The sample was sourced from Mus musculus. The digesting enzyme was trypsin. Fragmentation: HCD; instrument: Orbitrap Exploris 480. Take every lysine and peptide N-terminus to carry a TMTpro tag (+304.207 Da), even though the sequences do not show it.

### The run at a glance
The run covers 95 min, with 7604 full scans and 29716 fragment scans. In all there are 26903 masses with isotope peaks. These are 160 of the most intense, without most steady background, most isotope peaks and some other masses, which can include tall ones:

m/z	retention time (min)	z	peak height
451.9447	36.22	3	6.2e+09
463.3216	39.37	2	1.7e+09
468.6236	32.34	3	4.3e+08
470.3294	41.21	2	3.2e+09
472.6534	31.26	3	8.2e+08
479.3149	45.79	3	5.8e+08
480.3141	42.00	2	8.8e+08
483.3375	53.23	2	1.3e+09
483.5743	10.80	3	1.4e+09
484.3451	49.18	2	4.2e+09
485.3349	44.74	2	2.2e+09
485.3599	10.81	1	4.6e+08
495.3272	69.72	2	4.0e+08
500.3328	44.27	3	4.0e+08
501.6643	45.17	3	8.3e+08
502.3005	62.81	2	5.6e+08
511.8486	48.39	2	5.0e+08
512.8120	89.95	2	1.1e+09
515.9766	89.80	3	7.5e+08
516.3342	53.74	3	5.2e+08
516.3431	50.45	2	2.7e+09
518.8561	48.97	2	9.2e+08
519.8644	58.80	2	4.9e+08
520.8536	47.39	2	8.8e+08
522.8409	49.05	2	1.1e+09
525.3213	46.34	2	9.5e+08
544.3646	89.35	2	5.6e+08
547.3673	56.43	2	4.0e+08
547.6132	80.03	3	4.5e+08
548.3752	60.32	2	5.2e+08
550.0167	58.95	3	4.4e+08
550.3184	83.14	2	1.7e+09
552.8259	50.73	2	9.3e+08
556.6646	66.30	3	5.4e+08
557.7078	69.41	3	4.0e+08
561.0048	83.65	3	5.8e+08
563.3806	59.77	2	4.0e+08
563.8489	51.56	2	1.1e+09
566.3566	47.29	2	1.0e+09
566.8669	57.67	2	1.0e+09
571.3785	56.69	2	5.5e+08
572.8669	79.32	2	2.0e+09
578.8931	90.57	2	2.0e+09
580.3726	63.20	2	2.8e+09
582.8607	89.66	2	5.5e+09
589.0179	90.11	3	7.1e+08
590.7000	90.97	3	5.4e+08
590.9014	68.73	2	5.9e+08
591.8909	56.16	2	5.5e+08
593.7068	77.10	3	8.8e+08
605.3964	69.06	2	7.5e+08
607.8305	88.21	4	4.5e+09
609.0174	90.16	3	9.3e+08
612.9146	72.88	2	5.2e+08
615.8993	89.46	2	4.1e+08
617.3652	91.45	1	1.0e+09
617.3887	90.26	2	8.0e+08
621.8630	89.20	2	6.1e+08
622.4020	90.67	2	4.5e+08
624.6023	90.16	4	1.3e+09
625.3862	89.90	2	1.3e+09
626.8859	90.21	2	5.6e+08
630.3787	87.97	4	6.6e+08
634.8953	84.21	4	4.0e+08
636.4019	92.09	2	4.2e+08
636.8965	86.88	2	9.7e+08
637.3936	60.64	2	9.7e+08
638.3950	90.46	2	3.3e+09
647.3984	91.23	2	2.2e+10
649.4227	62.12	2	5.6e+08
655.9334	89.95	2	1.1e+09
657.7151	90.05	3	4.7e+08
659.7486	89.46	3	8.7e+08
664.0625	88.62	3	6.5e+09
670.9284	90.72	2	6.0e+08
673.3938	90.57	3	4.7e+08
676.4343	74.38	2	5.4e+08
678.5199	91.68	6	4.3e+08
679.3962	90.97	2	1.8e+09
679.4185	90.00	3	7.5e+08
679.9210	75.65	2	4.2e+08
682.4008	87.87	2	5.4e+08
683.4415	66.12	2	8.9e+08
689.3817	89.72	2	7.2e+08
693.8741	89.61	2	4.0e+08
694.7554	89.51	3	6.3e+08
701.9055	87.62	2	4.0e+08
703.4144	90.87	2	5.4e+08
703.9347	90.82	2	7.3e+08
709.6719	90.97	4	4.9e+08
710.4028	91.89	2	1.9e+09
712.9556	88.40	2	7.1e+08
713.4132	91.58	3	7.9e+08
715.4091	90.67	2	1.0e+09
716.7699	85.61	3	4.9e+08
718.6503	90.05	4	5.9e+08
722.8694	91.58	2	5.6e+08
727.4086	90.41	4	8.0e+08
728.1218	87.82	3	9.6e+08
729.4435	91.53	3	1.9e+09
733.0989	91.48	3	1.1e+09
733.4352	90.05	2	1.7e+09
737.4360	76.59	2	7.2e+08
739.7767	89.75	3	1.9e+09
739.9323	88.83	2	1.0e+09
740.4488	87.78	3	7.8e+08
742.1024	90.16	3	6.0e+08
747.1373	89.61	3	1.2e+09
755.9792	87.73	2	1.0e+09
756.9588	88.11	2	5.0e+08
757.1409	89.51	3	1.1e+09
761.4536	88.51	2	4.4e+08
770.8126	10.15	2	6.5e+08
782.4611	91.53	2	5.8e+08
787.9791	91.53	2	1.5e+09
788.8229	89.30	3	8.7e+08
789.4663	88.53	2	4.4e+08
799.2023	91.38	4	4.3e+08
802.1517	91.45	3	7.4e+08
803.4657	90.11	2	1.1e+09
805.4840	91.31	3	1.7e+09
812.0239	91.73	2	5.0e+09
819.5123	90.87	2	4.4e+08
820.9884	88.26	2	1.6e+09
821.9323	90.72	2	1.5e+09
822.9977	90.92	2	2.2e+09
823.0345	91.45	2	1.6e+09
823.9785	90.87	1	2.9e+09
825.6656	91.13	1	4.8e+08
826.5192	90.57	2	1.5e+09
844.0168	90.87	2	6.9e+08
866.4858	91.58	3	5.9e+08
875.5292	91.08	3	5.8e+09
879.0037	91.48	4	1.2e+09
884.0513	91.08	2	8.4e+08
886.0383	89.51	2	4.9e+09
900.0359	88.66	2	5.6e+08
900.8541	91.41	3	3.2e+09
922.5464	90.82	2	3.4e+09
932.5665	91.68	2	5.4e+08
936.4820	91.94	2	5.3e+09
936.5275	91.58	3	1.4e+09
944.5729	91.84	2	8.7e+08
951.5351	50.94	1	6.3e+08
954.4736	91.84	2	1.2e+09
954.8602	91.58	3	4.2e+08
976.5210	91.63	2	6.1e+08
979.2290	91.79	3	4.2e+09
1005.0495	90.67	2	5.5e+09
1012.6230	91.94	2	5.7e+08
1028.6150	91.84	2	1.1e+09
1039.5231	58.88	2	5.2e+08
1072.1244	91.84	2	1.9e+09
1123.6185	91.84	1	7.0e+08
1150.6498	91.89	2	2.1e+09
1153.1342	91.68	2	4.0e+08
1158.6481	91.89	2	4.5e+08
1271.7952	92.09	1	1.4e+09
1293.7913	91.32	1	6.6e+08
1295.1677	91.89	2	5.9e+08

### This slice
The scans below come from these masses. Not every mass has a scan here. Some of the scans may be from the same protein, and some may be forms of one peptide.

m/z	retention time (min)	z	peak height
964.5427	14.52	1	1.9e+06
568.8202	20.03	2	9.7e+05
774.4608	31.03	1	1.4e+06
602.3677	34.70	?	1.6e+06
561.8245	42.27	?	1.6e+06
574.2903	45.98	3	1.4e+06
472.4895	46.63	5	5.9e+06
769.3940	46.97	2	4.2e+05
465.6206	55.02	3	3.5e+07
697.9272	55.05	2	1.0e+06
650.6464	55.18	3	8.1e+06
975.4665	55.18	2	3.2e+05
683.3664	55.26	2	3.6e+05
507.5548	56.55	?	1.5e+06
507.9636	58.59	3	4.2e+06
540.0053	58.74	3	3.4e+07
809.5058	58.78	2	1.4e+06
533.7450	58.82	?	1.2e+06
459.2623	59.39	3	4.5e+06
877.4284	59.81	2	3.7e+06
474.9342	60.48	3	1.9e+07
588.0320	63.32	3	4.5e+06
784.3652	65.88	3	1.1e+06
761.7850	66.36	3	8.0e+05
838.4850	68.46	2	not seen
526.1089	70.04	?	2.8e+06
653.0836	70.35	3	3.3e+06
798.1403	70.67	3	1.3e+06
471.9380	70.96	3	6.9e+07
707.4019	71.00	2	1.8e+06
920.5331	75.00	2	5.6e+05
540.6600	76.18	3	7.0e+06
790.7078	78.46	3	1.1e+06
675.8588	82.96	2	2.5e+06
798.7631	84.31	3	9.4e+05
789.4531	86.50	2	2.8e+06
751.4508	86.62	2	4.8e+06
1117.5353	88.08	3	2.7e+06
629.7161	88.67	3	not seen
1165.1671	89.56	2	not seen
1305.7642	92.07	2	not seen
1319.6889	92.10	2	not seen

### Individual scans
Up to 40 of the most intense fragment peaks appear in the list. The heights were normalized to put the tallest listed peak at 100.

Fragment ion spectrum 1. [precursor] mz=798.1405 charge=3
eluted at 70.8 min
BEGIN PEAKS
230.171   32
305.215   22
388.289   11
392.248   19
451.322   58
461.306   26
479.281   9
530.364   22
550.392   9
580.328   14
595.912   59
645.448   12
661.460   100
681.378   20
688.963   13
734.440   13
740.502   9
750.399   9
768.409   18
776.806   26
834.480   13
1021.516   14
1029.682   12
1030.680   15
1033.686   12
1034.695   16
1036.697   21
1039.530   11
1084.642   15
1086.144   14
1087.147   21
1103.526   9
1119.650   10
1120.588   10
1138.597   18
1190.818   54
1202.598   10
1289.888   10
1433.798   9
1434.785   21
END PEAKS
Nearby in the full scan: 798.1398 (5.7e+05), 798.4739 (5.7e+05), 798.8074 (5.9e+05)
Putative peptide: SSTTSM[Oxidation]TSVPKPLK
Confidence: 99%
Alternative assignments: n/a
Annotation: 305.215: whole tag; 392.248: b1+; 451.322: y1+; 479.281: b2+; 530.364: int. PK; 580.328: b3+; 595.912: y5++; 645.448: y6++; 661.460: y3+; 681.378: b4+; 688.963: y7++; 740.502: int. PKPL; 750.399: b5-H2O+; 768.409: b5+; 776.806: p-CH4SO+++; 1039.530: b8-CH4SO+; 1103.526: b8+; 1138.597: b9-CH4SO+; 1190.818: y5+; 1202.598: b9+; 1289.888: y6+

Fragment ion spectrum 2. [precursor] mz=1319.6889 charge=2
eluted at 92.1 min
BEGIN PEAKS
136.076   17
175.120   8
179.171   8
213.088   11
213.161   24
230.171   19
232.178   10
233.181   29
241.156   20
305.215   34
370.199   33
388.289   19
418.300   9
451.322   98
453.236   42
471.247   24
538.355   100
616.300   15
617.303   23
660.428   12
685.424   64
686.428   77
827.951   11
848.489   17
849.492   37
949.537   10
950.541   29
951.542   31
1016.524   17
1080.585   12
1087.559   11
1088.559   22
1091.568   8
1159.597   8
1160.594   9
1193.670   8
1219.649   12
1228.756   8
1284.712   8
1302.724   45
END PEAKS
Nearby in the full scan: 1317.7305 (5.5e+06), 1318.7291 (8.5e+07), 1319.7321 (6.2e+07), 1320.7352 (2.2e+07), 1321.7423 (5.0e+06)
Putative peptide: ELIDDFIFPASNVYLQYMR
Confidence: 60%
Alternative assignments: EQM[Oxidation]QRYNQRMMEQLK selected as M+1 (10%); another sequence or form (30%)
The evidence is split between these peptides.
Annotation for the first candidate: 136.076: imm. Y; 175.120: y1+; 305.215: whole tag; 660.428: b3+

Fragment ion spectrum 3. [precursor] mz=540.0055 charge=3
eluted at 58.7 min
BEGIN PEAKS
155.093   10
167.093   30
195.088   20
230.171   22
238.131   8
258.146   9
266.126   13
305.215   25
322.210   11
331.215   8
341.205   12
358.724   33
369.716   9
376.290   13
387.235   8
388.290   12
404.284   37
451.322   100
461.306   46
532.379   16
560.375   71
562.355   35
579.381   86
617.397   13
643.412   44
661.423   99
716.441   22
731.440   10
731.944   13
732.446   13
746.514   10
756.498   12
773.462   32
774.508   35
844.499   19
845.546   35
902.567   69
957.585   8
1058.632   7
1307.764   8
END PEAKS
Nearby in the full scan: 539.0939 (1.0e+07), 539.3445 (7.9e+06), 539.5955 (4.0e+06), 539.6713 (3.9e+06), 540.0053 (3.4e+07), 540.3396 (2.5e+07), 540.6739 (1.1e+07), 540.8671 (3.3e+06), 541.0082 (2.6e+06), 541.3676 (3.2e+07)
Putative peptide: VGVTLAGHQK
Confidence: 99%
Alternative assignments: n/a
Annotation: 167.093: int. GH-CO; 195.088: int. GH; 238.131: int. HQ-CO; 258.146: int. GVT; 266.126: int. HQ; 305.215: whole tag; 358.724: y3++; 376.290: a1+; 387.235: y4++; 404.284: b1+; 451.322: y1+; 461.306: b2+; 532.379: a3+; 560.375: b3+; 562.355: y2-NH3+; 579.381: y2+; 643.412: b4-H2O+; 661.423: b4+; 716.441: y3+; 746.514: a5+; 756.498: b5-H2O+; 773.462: y4+; 774.508: b5+; 844.499: y5+; 845.546: b6+; 902.567: b7+; 957.585: y6+; 1058.632: y7+

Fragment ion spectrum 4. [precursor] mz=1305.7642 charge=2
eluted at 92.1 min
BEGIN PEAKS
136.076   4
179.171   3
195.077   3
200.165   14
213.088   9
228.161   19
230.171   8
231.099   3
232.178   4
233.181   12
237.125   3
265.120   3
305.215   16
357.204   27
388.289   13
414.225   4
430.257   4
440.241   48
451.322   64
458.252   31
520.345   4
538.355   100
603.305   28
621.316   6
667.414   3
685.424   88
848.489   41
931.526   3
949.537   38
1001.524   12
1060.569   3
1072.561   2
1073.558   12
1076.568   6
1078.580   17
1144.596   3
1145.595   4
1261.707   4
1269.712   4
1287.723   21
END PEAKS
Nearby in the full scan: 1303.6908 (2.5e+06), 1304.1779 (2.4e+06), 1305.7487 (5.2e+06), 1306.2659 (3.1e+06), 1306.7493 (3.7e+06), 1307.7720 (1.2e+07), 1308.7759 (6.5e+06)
Putative peptide: ADISANIYPDINIITGALK
Confidence: 60%
Alternative assignments: another sequence or form (40%)
Annotation: 136.076: imm. Y; 305.215: whole tag; 451.322: y1+

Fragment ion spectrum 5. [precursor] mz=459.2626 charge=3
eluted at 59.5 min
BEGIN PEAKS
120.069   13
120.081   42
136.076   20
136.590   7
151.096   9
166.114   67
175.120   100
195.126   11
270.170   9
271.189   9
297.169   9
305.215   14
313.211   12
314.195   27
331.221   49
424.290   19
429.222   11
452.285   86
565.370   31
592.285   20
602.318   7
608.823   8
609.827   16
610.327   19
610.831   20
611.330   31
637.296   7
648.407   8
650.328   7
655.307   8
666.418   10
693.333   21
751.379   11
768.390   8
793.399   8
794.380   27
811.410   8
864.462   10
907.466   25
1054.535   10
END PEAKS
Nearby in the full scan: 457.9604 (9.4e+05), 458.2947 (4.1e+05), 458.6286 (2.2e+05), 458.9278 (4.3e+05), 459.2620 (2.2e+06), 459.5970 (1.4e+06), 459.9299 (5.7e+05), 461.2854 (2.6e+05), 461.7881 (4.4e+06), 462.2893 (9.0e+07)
Putative peptide: FLTTYDRR
Confidence: 99%
Alternative assignments: n/a
Annotation: 120.081: imm. F; 136.076: imm. Y; 166.114: y2++; 175.120: y1+; 305.215: whole tag; 313.211: y2-H2O+; 314.195: y2-NH3+; 331.221: y2+; 424.290: a1+; 429.222: y3-NH3+; 452.285: b1+; 565.370: b2+; 592.285: y4-NH3+; 648.407: b3-H2O+; 666.418: b3+; 693.333: y5-NH3+; 793.399: y6-H2O+; 794.380: y6-NH3+; 811.410: y6+; 907.466: y7-NH3+

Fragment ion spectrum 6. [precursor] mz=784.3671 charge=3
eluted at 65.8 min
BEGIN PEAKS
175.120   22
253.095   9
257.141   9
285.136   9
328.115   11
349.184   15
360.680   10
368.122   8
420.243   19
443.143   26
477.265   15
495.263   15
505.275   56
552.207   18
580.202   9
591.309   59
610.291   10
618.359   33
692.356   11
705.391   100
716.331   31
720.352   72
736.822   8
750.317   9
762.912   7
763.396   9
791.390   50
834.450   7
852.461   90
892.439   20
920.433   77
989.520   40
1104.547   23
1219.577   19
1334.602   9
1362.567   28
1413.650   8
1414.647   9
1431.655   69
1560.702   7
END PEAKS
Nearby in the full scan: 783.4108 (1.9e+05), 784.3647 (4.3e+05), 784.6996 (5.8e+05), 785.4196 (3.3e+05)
Putative peptide: DGNEAEPDDDHFSIGVSSR
Confidence: 99%
Alternative assignments: n/a
Annotation: 175.120: y1+; 253.095: int. DH; 257.141: int. HF-CO; 285.136: int. HF; 328.115: int. PDD; 349.184: y3+; 368.122: int. DDH; 420.243: b1+; 443.143: int. PDDD; 477.265: b2+; 495.263: y9++; 505.275: y5+; 580.202: int. PDDDH; 591.309: b3+; 610.291: y11++; 618.359: y6+; 692.356: a4+; 705.391: y7+; 716.331: y13++; 720.352: b4+; 750.317: b11++; 763.396: a5+; 791.390: b5+; 834.450: y8-H2O+; 852.461: y8+; 892.439: a6+; 920.433: b6+; 989.520: y9+; 1104.547: y10+; 1219.577: y11+; 1334.602: y12+; 1362.567: b10+; 1413.650: y13-H2O+; 1414.647: y13-H2O+ M+1; 1431.655: y13+; 1560.702: y14+

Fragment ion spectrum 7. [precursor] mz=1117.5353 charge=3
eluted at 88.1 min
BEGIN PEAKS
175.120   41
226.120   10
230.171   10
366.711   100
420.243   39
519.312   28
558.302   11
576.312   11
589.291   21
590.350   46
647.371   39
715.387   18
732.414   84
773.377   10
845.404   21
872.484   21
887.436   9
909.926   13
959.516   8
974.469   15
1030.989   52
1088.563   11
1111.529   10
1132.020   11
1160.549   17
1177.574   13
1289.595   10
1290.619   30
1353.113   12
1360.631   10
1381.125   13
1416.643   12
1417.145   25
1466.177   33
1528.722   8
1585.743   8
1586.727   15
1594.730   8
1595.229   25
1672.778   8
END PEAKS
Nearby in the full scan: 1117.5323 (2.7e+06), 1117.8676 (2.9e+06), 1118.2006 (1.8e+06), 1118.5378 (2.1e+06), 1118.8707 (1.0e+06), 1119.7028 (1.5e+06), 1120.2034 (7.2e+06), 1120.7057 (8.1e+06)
Putative peptide: DVAGPQSESDLEESGPAAEWSGDGSGSLRR
Confidence: 90%
Alternative assignments: n/a
Annotation: 175.120: y1+; 226.120: int. PQ; 366.711: y7++; 420.243: b1+; 519.312: b2+; 589.291: y11++; 590.350: b3+; 647.371: b4+; 715.387: y7-NH3+; 732.414: y7+; 773.377: y15++; 845.404: y17++; 872.484: b6+; 887.436: y9-NH3+; 909.926: y18++; 959.516: b7+; 974.469: y10-NH3+; 1030.989: y20++; 1088.563: b8+; 1111.529: p-H2O+++; 1132.020: y22++; 1160.549: y11-NH3+; 1177.574: y11+; 1289.595: y12-NH3+; 1290.619: b10+; 1360.631: y13-NH3+; 1381.125: y27++; 1416.643: y28++; 1417.145: y28++ M+1; 1466.177: y29++; 1528.722: y15-NH3+; 1585.743: y16-NH3+; 1672.778: y17-NH3+

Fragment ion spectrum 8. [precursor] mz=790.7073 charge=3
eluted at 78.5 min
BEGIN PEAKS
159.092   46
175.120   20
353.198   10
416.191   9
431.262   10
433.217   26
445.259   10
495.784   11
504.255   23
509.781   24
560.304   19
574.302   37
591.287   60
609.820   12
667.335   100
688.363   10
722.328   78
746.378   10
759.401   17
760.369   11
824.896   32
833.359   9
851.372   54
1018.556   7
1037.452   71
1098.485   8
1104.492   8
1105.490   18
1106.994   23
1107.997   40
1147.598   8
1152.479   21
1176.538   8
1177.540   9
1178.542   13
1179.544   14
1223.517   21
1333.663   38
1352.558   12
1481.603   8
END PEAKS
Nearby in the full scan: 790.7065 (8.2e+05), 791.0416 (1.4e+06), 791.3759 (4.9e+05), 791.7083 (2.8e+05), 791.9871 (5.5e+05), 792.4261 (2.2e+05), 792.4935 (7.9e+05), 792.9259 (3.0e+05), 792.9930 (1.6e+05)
Putative peptide: RDEALEEADWEMSAGGGSR
Confidence: 99%
Alternative assignments: n/a
Annotation: 159.092: imm. W; 175.120: y1+; 353.198: b3++; 416.191: y5-NH3+; 433.217: y5+; 445.259: b5++; 504.255: y6+; 509.781: b6++; 574.302: b7++; 591.287: y7+; 609.820: b8++; 667.335: b9++; 688.363: b3-NH3+; 722.328: y8+; 759.401: b4-NH3+; 760.369: b10++; 824.896: b11++; 833.359: y16++; 851.372: y9+; 1018.556: b6+; 1037.452: y10+; 1147.598: b7+; 1152.479: y11+; 1223.517: y12+; 1333.663: b9+; 1352.558: y13+; 1481.603: y14+

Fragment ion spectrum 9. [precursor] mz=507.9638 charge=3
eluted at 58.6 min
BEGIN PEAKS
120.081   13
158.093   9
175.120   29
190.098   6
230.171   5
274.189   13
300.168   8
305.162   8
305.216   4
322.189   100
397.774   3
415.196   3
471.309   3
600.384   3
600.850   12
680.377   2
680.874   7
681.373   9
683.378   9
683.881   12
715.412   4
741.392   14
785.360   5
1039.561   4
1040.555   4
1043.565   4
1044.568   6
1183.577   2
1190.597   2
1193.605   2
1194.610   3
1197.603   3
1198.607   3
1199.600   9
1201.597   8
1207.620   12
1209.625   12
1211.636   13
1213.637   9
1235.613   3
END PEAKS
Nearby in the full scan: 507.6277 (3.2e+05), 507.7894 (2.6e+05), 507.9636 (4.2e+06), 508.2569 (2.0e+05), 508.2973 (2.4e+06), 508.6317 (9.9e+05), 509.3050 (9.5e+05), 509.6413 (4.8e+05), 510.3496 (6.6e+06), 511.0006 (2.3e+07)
Putative peptide: KGFGSDFR
Confidence: 99%
Alternative assignments: n/a
Annotation: 120.081: imm. F; 158.093: y1-NH3+; 175.120: y1+; 305.162: y2-NH3+; 305.216: whole tag; 322.189: y2+; 397.774: b2++; 471.309: b3++; 600.850: b6++; 785.360: y7+

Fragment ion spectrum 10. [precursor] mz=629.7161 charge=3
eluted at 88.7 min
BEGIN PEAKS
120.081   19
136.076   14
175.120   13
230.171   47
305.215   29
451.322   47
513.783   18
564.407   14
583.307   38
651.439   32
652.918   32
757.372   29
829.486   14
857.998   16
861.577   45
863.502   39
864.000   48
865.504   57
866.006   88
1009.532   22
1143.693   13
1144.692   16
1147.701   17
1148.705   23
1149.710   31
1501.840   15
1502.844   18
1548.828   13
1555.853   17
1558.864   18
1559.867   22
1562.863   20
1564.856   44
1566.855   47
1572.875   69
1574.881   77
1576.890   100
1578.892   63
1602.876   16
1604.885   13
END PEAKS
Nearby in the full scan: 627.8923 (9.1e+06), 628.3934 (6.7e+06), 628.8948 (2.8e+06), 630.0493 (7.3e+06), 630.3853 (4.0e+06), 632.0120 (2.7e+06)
Putative peptide: YDSSLRPLSIK
Confidence: 99%
Alternative assignments: n/a
Annotation: 136.076: imm. Y; 305.215: whole tag; 451.322: y1+; 513.783: b6++; 564.407: y2+; 583.307: b2+; 651.439: y3+; 652.918: y9++; 757.372: b4+; 861.577: y5+; 1009.532: b6-NH3+

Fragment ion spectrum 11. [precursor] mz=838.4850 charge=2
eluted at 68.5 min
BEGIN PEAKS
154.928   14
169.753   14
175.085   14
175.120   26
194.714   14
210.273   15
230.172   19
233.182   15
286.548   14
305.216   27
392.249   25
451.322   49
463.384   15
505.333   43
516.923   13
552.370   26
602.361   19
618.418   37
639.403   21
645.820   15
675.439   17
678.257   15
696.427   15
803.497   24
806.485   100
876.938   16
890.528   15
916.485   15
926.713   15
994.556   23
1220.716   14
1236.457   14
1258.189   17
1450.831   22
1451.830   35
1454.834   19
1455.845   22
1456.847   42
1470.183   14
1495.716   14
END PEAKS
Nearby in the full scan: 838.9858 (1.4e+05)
Putative peptide: SLLGQSM[Oxidation]STK
Confidence: 99%
Alternative assignments: n/a
Annotation: 305.216: whole tag; 392.249: b1+; 451.322: y1+; 505.333: b2+; 552.370: y2+; 618.418: b3+; 639.403: y3+; 675.439: b4+; 803.497: b5+; 806.485: p-CH4SO++; 890.528: b6+; 994.556: y7-CH4SO+; 1220.716: y9-CH4SO+

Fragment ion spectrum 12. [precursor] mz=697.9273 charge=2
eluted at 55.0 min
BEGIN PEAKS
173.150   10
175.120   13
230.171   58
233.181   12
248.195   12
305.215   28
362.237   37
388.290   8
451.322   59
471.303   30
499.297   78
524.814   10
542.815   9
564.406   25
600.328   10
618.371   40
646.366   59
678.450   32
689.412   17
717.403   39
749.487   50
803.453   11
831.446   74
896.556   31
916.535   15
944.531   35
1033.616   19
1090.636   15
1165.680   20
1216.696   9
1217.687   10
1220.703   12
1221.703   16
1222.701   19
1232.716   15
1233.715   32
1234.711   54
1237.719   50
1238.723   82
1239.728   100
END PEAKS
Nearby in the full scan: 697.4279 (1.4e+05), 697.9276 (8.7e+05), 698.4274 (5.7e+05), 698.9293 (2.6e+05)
Putative peptide: GHFANLK
Confidence: 99%
Alternative assignments: n/a
Annotation: 305.215: whole tag; 362.237: b1+; 451.322: y1+; 471.303: a2+; 499.297: b2+; 564.406: y2+; 618.371: a3+; 646.366: b3+; 678.450: y3+; 689.412: p-NH3++; 717.403: b4+; 749.487: y4+; 803.453: a5+; 831.446: b5+; 896.556: y5+; 916.535: a6+; 944.531: b6+; 1033.616: y6+

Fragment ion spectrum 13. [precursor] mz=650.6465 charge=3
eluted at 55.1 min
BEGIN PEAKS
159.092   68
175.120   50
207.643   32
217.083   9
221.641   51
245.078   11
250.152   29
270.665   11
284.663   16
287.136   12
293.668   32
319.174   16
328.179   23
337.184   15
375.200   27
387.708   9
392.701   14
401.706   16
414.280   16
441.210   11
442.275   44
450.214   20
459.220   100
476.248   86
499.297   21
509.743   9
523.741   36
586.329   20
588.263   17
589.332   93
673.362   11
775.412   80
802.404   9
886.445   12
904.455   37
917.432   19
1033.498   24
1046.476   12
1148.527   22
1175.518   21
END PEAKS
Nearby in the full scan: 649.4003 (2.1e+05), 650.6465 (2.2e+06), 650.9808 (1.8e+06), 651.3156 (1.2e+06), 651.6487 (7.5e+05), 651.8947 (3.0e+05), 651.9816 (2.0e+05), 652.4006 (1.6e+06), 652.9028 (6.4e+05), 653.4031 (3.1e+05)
Putative peptide: HGSSEDEEWLTAER
Confidence: 99%
Alternative assignments: n/a
Annotation: 159.092: imm. W; 175.120: y1+; 217.083: int. SE; 221.641: b1++; 245.078: int. ED; 250.152: b2++; 284.663: b3-H2O++; 287.136: y2-NH3+; 293.668: b3++; 328.179: b4-H2O++; 337.184: b4++; 375.200: y3+; 392.701: b5-H2O++; 401.706: b5++; 414.280: a1+; 442.275: b1+; 450.214: b6-H2O++; 459.220: b6++; 476.248: y4+; 499.297: b2+; 523.741: b7++; 586.329: b3+; 588.263: b8++; 589.332: y5+; 673.362: b4+; 775.412: y6+; 802.404: b5+; 886.445: y7-H2O+; 904.455: y7+; 917.432: b6+; 1033.498: y8+; 1046.476: b7+; 1148.527: y9+; 1175.518: b8+

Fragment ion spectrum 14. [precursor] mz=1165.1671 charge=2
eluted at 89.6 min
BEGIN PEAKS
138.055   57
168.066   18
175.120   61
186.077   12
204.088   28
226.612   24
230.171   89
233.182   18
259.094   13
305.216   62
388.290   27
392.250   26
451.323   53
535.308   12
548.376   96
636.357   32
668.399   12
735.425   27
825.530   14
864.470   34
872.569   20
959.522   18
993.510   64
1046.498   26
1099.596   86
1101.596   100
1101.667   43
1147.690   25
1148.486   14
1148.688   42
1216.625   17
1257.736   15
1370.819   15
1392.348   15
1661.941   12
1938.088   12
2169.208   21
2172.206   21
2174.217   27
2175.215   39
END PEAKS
Putative peptide: SYLYQLQQEAPRPK
Confidence: 99%
Alternative assignments: n/a
Annotation: 305.216: whole tag; 392.250: b1+; 451.323: y1+; 548.376: y2+; 668.399: b3+; 872.569: y5+; 959.522: b5+; 1257.736: y8+; 1370.819: y9+; 1661.941: y11+; 1938.088: y13+

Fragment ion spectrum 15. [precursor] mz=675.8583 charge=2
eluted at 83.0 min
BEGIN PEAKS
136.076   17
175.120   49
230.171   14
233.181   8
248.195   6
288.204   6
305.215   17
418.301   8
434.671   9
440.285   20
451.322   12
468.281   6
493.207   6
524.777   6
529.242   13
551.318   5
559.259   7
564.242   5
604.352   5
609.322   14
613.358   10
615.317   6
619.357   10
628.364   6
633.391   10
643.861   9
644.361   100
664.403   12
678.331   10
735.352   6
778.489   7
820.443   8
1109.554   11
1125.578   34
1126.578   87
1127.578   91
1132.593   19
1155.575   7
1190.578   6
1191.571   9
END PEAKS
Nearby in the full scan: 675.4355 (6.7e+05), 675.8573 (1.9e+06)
Putative peptide: YM[Oxidation]LLYGDR
Confidence: 90%
Alternative assignments: n/a
Annotation: 136.076: imm. Y; 175.120: y1+; 305.215: whole tag; 440.285: a1+; 468.281: b1+; 493.207: y4-NH3+; 551.318: b2-CH4SO+; 615.317: b2+; 643.861: p-CH4SO++; 664.403: b3-CH4SO+

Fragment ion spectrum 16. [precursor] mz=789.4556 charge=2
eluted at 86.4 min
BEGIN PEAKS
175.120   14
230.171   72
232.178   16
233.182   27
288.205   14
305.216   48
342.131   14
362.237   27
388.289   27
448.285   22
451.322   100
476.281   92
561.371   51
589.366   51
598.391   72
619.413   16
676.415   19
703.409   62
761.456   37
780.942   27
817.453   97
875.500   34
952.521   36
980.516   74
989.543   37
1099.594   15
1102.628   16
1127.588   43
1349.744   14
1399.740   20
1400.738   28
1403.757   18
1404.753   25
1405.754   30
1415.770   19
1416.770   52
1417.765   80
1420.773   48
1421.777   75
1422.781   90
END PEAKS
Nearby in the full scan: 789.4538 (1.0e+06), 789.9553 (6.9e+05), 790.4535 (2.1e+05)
Putative peptide: GNINNYFK
Confidence: 99%
Alternative assignments: n/a
Annotation: 305.216: whole tag; 362.237: b1+; 448.285: a2+; 451.322: y1+; 476.281: b2+; 561.371: a3+; 589.366: b3+; 598.391: y2+; 703.409: b4+; 761.456: y3+; 780.942: p-NH3++; 817.453: b5+; 875.500: y4+; 952.521: a6+; 980.516: b6+; 989.543: y5+; 1099.594: a7+; 1102.628: y6+; 1127.588: b7+

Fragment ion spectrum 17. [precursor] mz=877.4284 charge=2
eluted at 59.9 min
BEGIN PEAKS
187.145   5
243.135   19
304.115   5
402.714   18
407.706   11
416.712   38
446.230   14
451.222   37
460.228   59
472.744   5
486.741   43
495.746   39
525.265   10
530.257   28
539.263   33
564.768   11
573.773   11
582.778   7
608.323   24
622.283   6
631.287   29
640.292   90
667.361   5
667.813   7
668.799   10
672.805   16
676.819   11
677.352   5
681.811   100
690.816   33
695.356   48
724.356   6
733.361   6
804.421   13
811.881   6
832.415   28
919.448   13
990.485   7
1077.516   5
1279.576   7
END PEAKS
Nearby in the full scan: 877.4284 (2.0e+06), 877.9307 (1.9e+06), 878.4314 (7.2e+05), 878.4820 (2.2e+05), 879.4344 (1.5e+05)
Putative peptide: SSESHSASSDTIEL
Confidence: 99%
Alternative assignments: n/a
Annotation: 243.135: y2-H2O+; 304.115: int. SES; 486.741: b7-H2O++; 495.746: b7++; 530.257: y10++; 539.263: b8++; 564.768: y11-H2O++; 573.773: y11++; 582.778: b9++; 608.323: b3+; 631.287: b10-H2O++; 640.292: b10++; 667.361: a4+; 672.805: y13-H2O++; 677.352: b4-H2O+; 681.811: y13++; 690.816: b11++; 695.356: b4+; 804.421: a5+; 811.881: b13++; 832.415: b5+; 919.448: b6+; 990.485: b7+; 1077.516: b8+; 1279.576: b10+

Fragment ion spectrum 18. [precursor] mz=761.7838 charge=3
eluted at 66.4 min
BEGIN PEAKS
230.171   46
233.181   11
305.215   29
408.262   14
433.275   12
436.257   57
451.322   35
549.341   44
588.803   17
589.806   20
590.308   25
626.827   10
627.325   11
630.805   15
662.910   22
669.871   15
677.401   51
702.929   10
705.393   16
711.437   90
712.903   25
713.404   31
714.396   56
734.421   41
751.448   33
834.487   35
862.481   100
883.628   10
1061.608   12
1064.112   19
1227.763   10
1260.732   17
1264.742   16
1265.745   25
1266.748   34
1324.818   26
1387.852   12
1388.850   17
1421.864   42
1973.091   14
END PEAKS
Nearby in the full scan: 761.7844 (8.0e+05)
Putative peptide: MLQGQPPNTEKK
Confidence: 99%
Alternative assignments: n/a
Annotation: 305.215: whole tag; 408.262: a1+; 436.257: b1+; 451.322: y1+; 549.341: b2+; 662.910: y6++; 677.401: b3+; 702.929: y7-NH3++; 711.437: y7++; 734.421: b4+; 834.487: a5+; 862.481: b5+; 883.628: y2+; 1227.763: y5+; 1324.818: y6+; 1421.864: y7+

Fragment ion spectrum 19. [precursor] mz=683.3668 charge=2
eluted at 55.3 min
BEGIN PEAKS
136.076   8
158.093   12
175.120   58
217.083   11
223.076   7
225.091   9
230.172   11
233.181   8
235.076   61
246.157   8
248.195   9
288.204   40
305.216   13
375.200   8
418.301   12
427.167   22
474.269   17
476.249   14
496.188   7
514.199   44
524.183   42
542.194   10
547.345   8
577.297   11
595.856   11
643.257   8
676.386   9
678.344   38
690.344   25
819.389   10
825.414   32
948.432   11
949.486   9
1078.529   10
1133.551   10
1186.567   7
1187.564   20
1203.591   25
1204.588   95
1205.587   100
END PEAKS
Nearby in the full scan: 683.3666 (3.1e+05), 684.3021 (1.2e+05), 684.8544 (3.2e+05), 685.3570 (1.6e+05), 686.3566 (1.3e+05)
Putative peptide: LEESEGELR
Confidence: 99%
Alternative assignments: n/a
Annotation: 158.093: y1-NH3+; 175.120: y1+; 288.204: y2+; 305.216: whole tag; 418.301: b1+; 474.269: y4+; 547.345: b2+; 676.386: b3+; 690.344: y6+; 819.389: y7+; 948.432: y8+; 949.486: b6+; 1078.529: b7+

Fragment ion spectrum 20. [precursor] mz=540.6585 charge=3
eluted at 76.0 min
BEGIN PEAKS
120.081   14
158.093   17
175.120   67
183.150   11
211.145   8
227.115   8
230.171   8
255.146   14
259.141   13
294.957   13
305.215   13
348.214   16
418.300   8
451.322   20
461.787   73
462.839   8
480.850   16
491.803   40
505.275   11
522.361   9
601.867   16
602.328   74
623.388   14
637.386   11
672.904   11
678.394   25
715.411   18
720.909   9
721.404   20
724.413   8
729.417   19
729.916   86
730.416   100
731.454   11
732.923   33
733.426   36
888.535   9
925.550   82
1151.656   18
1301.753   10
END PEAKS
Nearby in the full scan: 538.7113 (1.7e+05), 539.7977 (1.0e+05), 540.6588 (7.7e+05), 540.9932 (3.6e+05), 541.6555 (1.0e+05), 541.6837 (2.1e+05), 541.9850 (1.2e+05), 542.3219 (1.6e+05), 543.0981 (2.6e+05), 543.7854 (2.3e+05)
Putative peptide: FSRPLLPSAATR
Confidence: 99%
Alternative assignments: n/a
Annotation: 120.081: imm. F; 158.093: y1-NH3+; 175.120: y1+; 183.150: int. PL-CO; 211.145: int. PL; 259.141: y2-NH3+; 305.215: whole tag; 348.214: b3++; 505.275: y5+; 601.867: b8++; 602.328: y6+; 637.386: b9++; 672.904: b10++; 678.394: b3-NH3+; 715.411: y7+; 888.535: b5-NH3+; 925.550: y9+; 1151.656: y11-NH3+

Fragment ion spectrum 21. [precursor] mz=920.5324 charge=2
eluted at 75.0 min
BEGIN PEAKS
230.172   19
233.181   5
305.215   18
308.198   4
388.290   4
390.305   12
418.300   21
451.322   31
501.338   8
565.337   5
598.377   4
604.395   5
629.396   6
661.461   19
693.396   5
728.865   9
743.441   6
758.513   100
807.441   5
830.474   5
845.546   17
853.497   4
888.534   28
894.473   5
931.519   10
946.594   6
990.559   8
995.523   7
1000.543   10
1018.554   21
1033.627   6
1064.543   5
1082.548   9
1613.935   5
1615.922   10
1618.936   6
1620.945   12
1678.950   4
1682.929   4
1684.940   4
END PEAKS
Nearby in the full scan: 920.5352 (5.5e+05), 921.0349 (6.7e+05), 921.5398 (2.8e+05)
Putative peptide: LM[Oxidation]QNSTSPPLK
Confidence: 99%
Alternative assignments: n/a
Annotation: 305.215: whole tag; 308.198: int. PPL; 390.305: a1+; 418.300: b1+; 451.322: y1+; 501.338: b2-CH4SO+; 565.337: b2+; 629.396: b3-CH4SO+; 661.461: y3+; 693.396: b3+; 743.441: b4-CH4SO+; 758.513: y4+; 807.441: b4+; 830.474: b5-CH4SO+; 845.546: y5+; 888.534: p-CH4SO++; 894.473: b5+; 931.519: b6-CH4SO+; 946.594: y6+; 995.523: b6+; 1018.554: b7-CH4SO+; 1033.627: y7+; 1064.543: b7-H2O+; 1082.548: b7+

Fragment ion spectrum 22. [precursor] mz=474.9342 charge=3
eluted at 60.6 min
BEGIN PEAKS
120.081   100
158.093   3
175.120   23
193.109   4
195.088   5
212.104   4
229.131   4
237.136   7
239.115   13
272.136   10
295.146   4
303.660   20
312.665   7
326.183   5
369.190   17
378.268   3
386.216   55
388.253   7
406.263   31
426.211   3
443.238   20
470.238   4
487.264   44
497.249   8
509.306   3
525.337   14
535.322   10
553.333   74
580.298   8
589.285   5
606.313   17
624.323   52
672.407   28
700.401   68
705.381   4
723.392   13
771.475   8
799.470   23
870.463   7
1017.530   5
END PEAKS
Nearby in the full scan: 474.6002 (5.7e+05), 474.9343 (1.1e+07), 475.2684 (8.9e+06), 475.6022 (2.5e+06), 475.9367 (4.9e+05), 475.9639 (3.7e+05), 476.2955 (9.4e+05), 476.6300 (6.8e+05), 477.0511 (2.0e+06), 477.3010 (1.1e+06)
Putative peptide: TFFVHTPNR
Confidence: 99%
Alternative assignments: n/a
Annotation: 120.081: imm. F; 158.093: y1-NH3+; 175.120: y1+; 212.104: int. PN; 237.136: int. VH; 239.115: int. HT; 272.136: y2-NH3+; 295.146: int. FF; 303.660: y5-H2O++; 312.665: y5++; 369.190: y3-NH3+; 378.268: a1+; 386.216: y3+; 406.263: b1+; 470.238: y4-NH3+; 487.264: y4+; 525.337: a2+; 535.322: b2-H2O+; 553.333: b2+; 606.313: y5-H2O+; 624.323: y5+; 672.407: a3+; 700.401: b3+; 705.381: y6-H2O+; 723.392: y6+; 771.475: a4+; 799.470: b4+; 870.463: y7+; 1017.530: y8+

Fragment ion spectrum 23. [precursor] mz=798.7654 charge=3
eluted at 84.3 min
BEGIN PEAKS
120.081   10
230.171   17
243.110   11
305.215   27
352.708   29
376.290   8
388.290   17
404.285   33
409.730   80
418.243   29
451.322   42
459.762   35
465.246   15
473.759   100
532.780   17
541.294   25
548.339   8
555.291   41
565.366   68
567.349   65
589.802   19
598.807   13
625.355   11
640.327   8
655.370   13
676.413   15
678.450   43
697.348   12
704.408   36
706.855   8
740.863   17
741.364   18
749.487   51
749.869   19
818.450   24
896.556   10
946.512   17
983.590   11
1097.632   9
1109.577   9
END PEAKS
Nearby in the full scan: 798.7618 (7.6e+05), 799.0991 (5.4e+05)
Putative peptide: VYHNQYSTNSFALNK
Confidence: 99%
Alternative assignments: n/a
Annotation: 120.081: imm. F; 243.110: int. NQ; 305.215: whole tag; 352.708: b3++; 376.290: a1+; 404.285: b1+; 409.730: b4++; 451.322: y1+; 465.246: b5-NH3++; 473.759: b5++; 548.339: y2-NH3+; 555.291: b6++; 565.366: y2+; 567.349: b2+; 589.802: b7-H2O++; 598.807: b7++; 640.327: b8-H2O++; 676.413: a3+; 678.450: y3+; 697.348: b9-H2O++; 704.408: b3+; 740.863: b10-H2O++; 741.364: b10-H2O++ M+1; 749.487: y4+; 749.869: b10++; 818.450: b4+; 896.556: y5+; 946.512: b5+; 983.590: y6+; 1097.632: y7+; 1109.577: b6+

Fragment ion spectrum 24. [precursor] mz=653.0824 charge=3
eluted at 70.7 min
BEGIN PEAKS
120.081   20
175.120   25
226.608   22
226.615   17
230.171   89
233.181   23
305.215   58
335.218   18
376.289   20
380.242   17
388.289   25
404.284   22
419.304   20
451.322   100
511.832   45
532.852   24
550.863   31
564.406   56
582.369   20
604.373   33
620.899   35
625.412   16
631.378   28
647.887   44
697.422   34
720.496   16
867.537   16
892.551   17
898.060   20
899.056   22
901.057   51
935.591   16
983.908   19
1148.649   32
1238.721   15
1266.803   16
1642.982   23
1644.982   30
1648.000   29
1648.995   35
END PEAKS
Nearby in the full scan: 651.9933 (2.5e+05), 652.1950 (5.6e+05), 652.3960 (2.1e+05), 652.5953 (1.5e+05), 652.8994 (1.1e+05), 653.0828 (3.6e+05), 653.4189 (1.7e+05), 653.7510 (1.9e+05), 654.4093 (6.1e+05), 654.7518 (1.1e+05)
Putative peptide: VKADTNGVIK
Confidence: 99%
Alternative assignments: n/a
Annotation: 305.215: whole tag; 376.289: a1+; 404.284: b1+; 451.322: y1+; 511.832: b4++; 564.406: y2+; 647.887: b7++; 697.422: b8++; 720.496: y4+; 935.591: y6+

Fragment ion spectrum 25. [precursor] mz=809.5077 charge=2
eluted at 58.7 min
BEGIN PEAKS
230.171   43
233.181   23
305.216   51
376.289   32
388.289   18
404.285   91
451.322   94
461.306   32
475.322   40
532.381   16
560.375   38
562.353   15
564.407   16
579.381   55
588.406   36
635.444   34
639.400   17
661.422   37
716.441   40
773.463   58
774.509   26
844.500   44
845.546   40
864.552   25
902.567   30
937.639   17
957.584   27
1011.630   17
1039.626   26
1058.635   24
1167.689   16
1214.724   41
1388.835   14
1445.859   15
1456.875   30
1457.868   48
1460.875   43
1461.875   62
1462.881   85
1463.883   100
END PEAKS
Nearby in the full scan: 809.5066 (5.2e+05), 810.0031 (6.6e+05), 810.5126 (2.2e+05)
Same neutral mass as scan 3, in a different charge state and at about the same time. The peaks in common include scan 3's b7+, y1+, y2+, y3+, y4+, y5+, y6+ and y7+.
Putative peptide: VGVTLAGHQK
Confidence: 99%
Alternative assignments: n/a
Annotation: 305.216: whole tag; 376.289: a1+; 404.285: b1+; 451.322: y1+; 461.306: b2+; 532.381: a3+; 560.375: b3+; 562.353: y2-NH3+; 579.381: y2+; 661.422: b4+; 716.441: y3+; 773.463: y4+; 774.509: b5+; 844.500: y5+; 845.546: b6+; 902.567: b7+; 957.584: y6+; 1011.630: a8+; 1039.626: b8+; 1058.635: y7+; 1167.689: b9+; 1214.724: y9+

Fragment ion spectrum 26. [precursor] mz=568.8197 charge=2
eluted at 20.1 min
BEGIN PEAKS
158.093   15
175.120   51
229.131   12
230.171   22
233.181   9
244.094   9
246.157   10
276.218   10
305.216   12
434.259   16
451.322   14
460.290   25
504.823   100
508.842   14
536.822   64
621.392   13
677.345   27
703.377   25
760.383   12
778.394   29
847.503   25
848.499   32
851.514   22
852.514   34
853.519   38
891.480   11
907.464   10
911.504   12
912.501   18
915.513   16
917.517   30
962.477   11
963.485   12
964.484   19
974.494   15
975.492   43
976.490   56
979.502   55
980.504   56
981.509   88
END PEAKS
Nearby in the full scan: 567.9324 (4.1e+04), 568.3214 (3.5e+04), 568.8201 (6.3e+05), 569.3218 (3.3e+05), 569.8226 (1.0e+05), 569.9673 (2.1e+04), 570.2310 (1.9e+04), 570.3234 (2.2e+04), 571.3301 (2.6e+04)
Putative peptide: ENETIAR
Confidence: 99%
Alternative assignments: n/a
Annotation: 158.093: y1-NH3+; 175.120: y1+; 229.131: y2-NH3+; 246.157: y2+; 305.216: whole tag; 434.259: b1+; 460.290: y4+; 677.345: b3+; 703.377: y6+; 760.383: b4-H2O+; 778.394: b4+; 891.480: b5+

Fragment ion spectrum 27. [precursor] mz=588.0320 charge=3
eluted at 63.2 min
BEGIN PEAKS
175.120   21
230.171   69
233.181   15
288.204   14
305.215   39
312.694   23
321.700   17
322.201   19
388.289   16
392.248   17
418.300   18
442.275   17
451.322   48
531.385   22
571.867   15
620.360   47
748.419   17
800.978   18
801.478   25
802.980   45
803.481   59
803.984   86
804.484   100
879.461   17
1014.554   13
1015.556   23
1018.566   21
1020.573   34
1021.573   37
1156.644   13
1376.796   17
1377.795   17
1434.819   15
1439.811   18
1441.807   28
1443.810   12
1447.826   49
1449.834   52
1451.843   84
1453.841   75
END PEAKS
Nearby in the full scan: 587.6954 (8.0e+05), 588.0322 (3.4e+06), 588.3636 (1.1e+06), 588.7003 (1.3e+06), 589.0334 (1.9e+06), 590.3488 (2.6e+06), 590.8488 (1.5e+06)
Putative peptide: SLDQMKK
Confidence: 90%
Alternative assignments: n/a
Annotation: 305.215: whole tag; 392.248: b1+; 451.322: y1+; 571.867: y4++; 620.360: b3+; 748.419: b4+; 879.461: b5+

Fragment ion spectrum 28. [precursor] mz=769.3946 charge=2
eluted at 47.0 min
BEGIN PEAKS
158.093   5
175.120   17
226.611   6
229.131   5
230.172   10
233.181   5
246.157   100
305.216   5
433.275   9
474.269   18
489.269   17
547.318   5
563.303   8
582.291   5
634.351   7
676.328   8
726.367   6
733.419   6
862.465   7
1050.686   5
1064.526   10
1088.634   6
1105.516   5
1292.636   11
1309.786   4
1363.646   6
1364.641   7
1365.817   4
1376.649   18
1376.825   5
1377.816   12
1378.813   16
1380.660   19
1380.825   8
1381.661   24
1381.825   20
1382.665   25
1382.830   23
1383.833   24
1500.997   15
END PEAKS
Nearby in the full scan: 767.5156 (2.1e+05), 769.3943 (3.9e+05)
Putative peptide: QNSVESDLDAR
Confidence: 99%
Alternative assignments: n/a
Annotation: 158.093: y1-NH3+; 175.120: y1+; 229.131: y2-NH3+; 246.157: y2+; 305.216: whole tag; 433.275: b1+; 474.269: y4+; 547.318: b2+; 634.351: b3+; 676.328: y6+; 733.419: b4+; 862.465: b5+; 1064.526: b7+; 1105.516: y10+; 1292.636: b9+

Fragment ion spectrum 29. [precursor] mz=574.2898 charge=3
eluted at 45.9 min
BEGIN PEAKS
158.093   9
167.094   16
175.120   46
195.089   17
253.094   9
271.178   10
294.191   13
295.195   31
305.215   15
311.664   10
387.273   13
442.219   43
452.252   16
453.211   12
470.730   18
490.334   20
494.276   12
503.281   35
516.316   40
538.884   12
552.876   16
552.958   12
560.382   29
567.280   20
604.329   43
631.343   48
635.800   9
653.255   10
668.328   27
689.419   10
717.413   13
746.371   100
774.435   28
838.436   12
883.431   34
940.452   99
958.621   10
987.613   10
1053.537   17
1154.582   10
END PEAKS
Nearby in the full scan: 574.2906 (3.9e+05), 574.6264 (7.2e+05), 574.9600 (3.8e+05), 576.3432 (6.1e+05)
Putative peptide: M[Oxidation]DTIGHDDEVIR
Confidence: 99%
Alternative assignments: n/a
Annotation: 158.093: y1-NH3+; 167.094: int. GH-CO; 175.120: y1+; 195.089: int. GH; 253.094: int. HD; 271.178: y2-NH3+; 305.215: whole tag; 387.273: y3+; 442.219: y7++; 452.252: b1+; 470.730: y8++; 503.281: b2-CH4SO+; 516.316: y4+; 552.958: p-CH4SO+++; 567.280: b2+; 604.329: b3-CH4SO+; 631.343: y5+; 668.328: b3+; 717.413: b4-CH4SO+; 746.371: y6+; 774.435: b5-CH4SO+; 838.436: b5+; 883.431: y7+; 940.452: y8+; 1053.537: y9+; 1154.582: y10+

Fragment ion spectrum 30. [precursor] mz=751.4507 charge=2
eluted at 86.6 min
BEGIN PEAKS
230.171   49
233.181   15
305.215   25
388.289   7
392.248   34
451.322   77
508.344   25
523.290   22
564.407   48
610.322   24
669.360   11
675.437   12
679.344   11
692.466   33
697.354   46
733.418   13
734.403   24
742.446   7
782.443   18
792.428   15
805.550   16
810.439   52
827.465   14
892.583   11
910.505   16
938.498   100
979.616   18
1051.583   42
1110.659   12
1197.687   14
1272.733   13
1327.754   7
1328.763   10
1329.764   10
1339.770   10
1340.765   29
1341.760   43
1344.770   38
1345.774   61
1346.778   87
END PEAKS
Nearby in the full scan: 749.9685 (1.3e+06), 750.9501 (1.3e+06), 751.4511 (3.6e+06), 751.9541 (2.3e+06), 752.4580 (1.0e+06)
Putative peptide: SMSSLQIK
Confidence: 99%
Alternative assignments: n/a
Annotation: 305.215: whole tag; 392.248: b1+; 451.322: y1+; 523.290: b2+; 564.407: y2+; 610.322: b3+; 669.360: a4+; 675.437: y3-NH3+; 679.344: b4-H2O+; 692.466: y3+; 697.354: b4+; 742.446: p-H2O++; 782.443: a5+; 792.428: b5-H2O+; 805.550: y4+; 810.439: b5+; 892.583: y5+; 910.505: a6+; 938.498: b6+; 979.616: y6+; 1051.583: b7+; 1110.659: y7+

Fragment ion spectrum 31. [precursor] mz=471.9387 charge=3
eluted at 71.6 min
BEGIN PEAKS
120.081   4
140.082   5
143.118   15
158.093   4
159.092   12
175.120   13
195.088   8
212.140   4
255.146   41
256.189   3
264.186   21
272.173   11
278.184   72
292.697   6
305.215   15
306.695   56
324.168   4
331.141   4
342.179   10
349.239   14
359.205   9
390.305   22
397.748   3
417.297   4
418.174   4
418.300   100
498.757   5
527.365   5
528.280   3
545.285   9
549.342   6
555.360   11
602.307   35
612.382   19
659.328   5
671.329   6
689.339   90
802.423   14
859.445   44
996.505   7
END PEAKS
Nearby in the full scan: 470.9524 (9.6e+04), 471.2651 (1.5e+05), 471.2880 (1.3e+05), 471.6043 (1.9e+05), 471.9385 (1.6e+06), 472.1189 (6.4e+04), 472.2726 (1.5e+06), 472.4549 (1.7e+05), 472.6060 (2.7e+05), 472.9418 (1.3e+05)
Putative peptide: LHGISGWSPR
Confidence: 99%
Alternative assignments: n/a
Annotation: 158.093: y1-NH3+; 159.092: imm. W; 175.120: y1+; 195.088: int. HG; 255.146: y2-NH3+; 272.173: y2+; 278.184: b2++; 305.215: whole tag; 306.695: b3++; 331.141: int. SGW; 342.179: y3-NH3+; 359.205: y3+; 390.305: a1+; 397.748: b5-H2O++; 418.174: int. SGWS; 418.300: b1+; 498.757: y9++; 527.365: a2+; 545.285: y4+; 555.360: b2+; 602.307: y5+; 612.382: b3+; 671.329: y6-H2O+; 689.339: y6+; 802.423: y7+; 859.445: y8+; 996.505: y9+

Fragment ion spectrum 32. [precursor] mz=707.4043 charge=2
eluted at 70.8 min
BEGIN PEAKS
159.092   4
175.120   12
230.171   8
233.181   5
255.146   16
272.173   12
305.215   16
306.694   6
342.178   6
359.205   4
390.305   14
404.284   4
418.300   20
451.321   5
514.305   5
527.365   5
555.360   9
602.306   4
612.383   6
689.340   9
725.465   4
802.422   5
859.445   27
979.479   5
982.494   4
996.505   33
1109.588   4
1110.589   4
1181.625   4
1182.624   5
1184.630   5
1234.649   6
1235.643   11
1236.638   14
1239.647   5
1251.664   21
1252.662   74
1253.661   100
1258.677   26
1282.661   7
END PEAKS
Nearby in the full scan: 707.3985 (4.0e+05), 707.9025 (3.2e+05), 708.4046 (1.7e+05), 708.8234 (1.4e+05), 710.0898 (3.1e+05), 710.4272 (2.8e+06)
The same neutral mass as scan 31, in a different charge state. The peaks in common include that scan's y1+, y2+, y3+, y5+, y6+, y7+, y8+ and y9+.
Putative peptide: LHGISGWSPR
Confidence: 99%
Alternative assignments: n/a
Annotation: 159.092: imm. W; 175.120: y1+; 255.146: y2-NH3+; 272.173: y2+; 305.215: whole tag; 342.178: y3-NH3+; 359.205: y3+; 390.305: a1+; 418.300: b1+; 527.365: a2+; 555.360: b2+; 602.306: y5+; 612.383: b3+; 689.340: y6+; 725.465: b4+; 802.422: y7+; 859.445: y8+; 979.479: y9-NH3+; 996.505: y9+

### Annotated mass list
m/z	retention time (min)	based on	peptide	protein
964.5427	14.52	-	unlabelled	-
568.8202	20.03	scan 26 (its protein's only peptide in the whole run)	ENETIAR	Dennd5a (rests on one peptide)
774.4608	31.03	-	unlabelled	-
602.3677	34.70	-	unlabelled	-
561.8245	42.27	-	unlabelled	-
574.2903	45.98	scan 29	M[Oxidation]DTIGHDDEVIR	Usp9x
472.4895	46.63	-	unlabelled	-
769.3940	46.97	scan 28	QNSVESDLDAR	Bptf
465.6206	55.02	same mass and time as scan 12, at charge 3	GHFANLK	Trappc9
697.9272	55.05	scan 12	GHFANLK	Trappc9
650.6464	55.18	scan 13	HGSSEDEEWLTAER	Usp9x
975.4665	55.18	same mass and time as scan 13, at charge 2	HGSSEDEEWLTAER	Usp9x
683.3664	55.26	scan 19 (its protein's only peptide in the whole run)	LEESEGELR	Cgnl1 (rests on one peptide)
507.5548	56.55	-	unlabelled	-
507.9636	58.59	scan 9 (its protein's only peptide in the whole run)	KGFGSDFR	Hexb (rests on one peptide)
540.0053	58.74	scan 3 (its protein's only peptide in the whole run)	VGVTLAGHQK	Ephb2 (rests on one peptide)
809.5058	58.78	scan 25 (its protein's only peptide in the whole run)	VGVTLAGHQK	Ephb2 (rests on one peptide)
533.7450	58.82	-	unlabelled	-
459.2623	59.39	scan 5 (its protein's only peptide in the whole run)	FLTTYDRR	Pip4k2b (rests on one peptide)
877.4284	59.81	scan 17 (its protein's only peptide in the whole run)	SSESHSASSDTIEL	Prrt3 (rests on one peptide)
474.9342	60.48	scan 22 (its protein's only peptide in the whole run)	TFFVHTPNR	Pdpk1 (rests on one peptide)
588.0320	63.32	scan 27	SLDQMKK	Diaph1
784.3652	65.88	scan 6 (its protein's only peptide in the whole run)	DGNEAEPDDDHFSIGVSSR	Tarbp2 (rests on one peptide)
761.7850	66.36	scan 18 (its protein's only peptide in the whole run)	MLQGQPPNTEKK	Inpp5e (rests on one peptide)
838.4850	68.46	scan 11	SLLGQSM[Oxidation]STK	Trappc9
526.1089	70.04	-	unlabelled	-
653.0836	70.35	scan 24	VKADTNGVIK	Ddx19a
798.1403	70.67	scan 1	SSTTSM[Oxidation]TSVPKPLK	Psmd2
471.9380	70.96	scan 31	LHGISGWSPR	Cntnap1
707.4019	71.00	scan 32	LHGISGWSPR	Cntnap1
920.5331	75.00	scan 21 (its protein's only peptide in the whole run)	LM[Oxidation]QNSTSPPLK	Atp8a1 (rests on one peptide)
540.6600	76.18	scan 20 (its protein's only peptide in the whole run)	FSRPLLPSAATR	Psd (rests on one peptide)
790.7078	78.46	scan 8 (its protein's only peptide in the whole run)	RDEALEEADWEMSAGGGSR	Inpp5b (rests on one peptide)
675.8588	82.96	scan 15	YM[Oxidation]LLYGDR	Cntnap1
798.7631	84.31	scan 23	VYHNQYSTNSFALNK	Bptf
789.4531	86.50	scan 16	GNINNYFK	Bptf
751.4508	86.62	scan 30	SMSSLQIK	Ddx19a
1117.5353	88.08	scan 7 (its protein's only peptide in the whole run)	DVAGPQSESDLEESGPAAEWSGDGSGSLRR	Klc2 (rests on one peptide)
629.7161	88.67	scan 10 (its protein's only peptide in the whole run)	YDSSLRPLSIK	Ca13 (rests on one peptide)
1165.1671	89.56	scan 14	SYLYQLQQEAPRPK	Chn2
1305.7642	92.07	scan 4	ADISANIYPDINIITGALK (uncertain)	Chn2, if the peptide is right
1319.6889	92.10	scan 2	ELIDDFIFPASNVYLQYMR (uncertain)	Usp9x, if the peptide is right

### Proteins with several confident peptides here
- Scans 11 and 12: 2 peptides of Trafficking protein particle complex subunit 9 (Trappc9, Q3U0M1). These scans cover residues 559-568 and 958-964 of its 1148 residues.
- Scans 13 and 29: 2 peptides of Ubiquitin carboxyl-terminal hydrolase 9X (Usp9x, P70398). These scans cover residues 372-385 and 1956-1967 of its 2559 residues. Scan 2 may belong here too.
- Scans 15, 31 and 32: 2 peptides of Contactin-associated protein 1 (Cntnap1, O54991). These scans cover residues 56-65 and 101-108 of its 1385 residues.
- Scans 16, 23 and 28: 3 peptides of Bromodomain PHD finger transcription factor (Bptf, A2A654). These scans cover residues 846-853, 862-876 and 1310-1320 of its 3036 residues.
- Scans 24 and 30: 2 peptides of ATP-dependent RNA helicase DDX19A (Ddx19a, Q61655). These scans cover residues 19-26 and 30-39 of its 478 residues.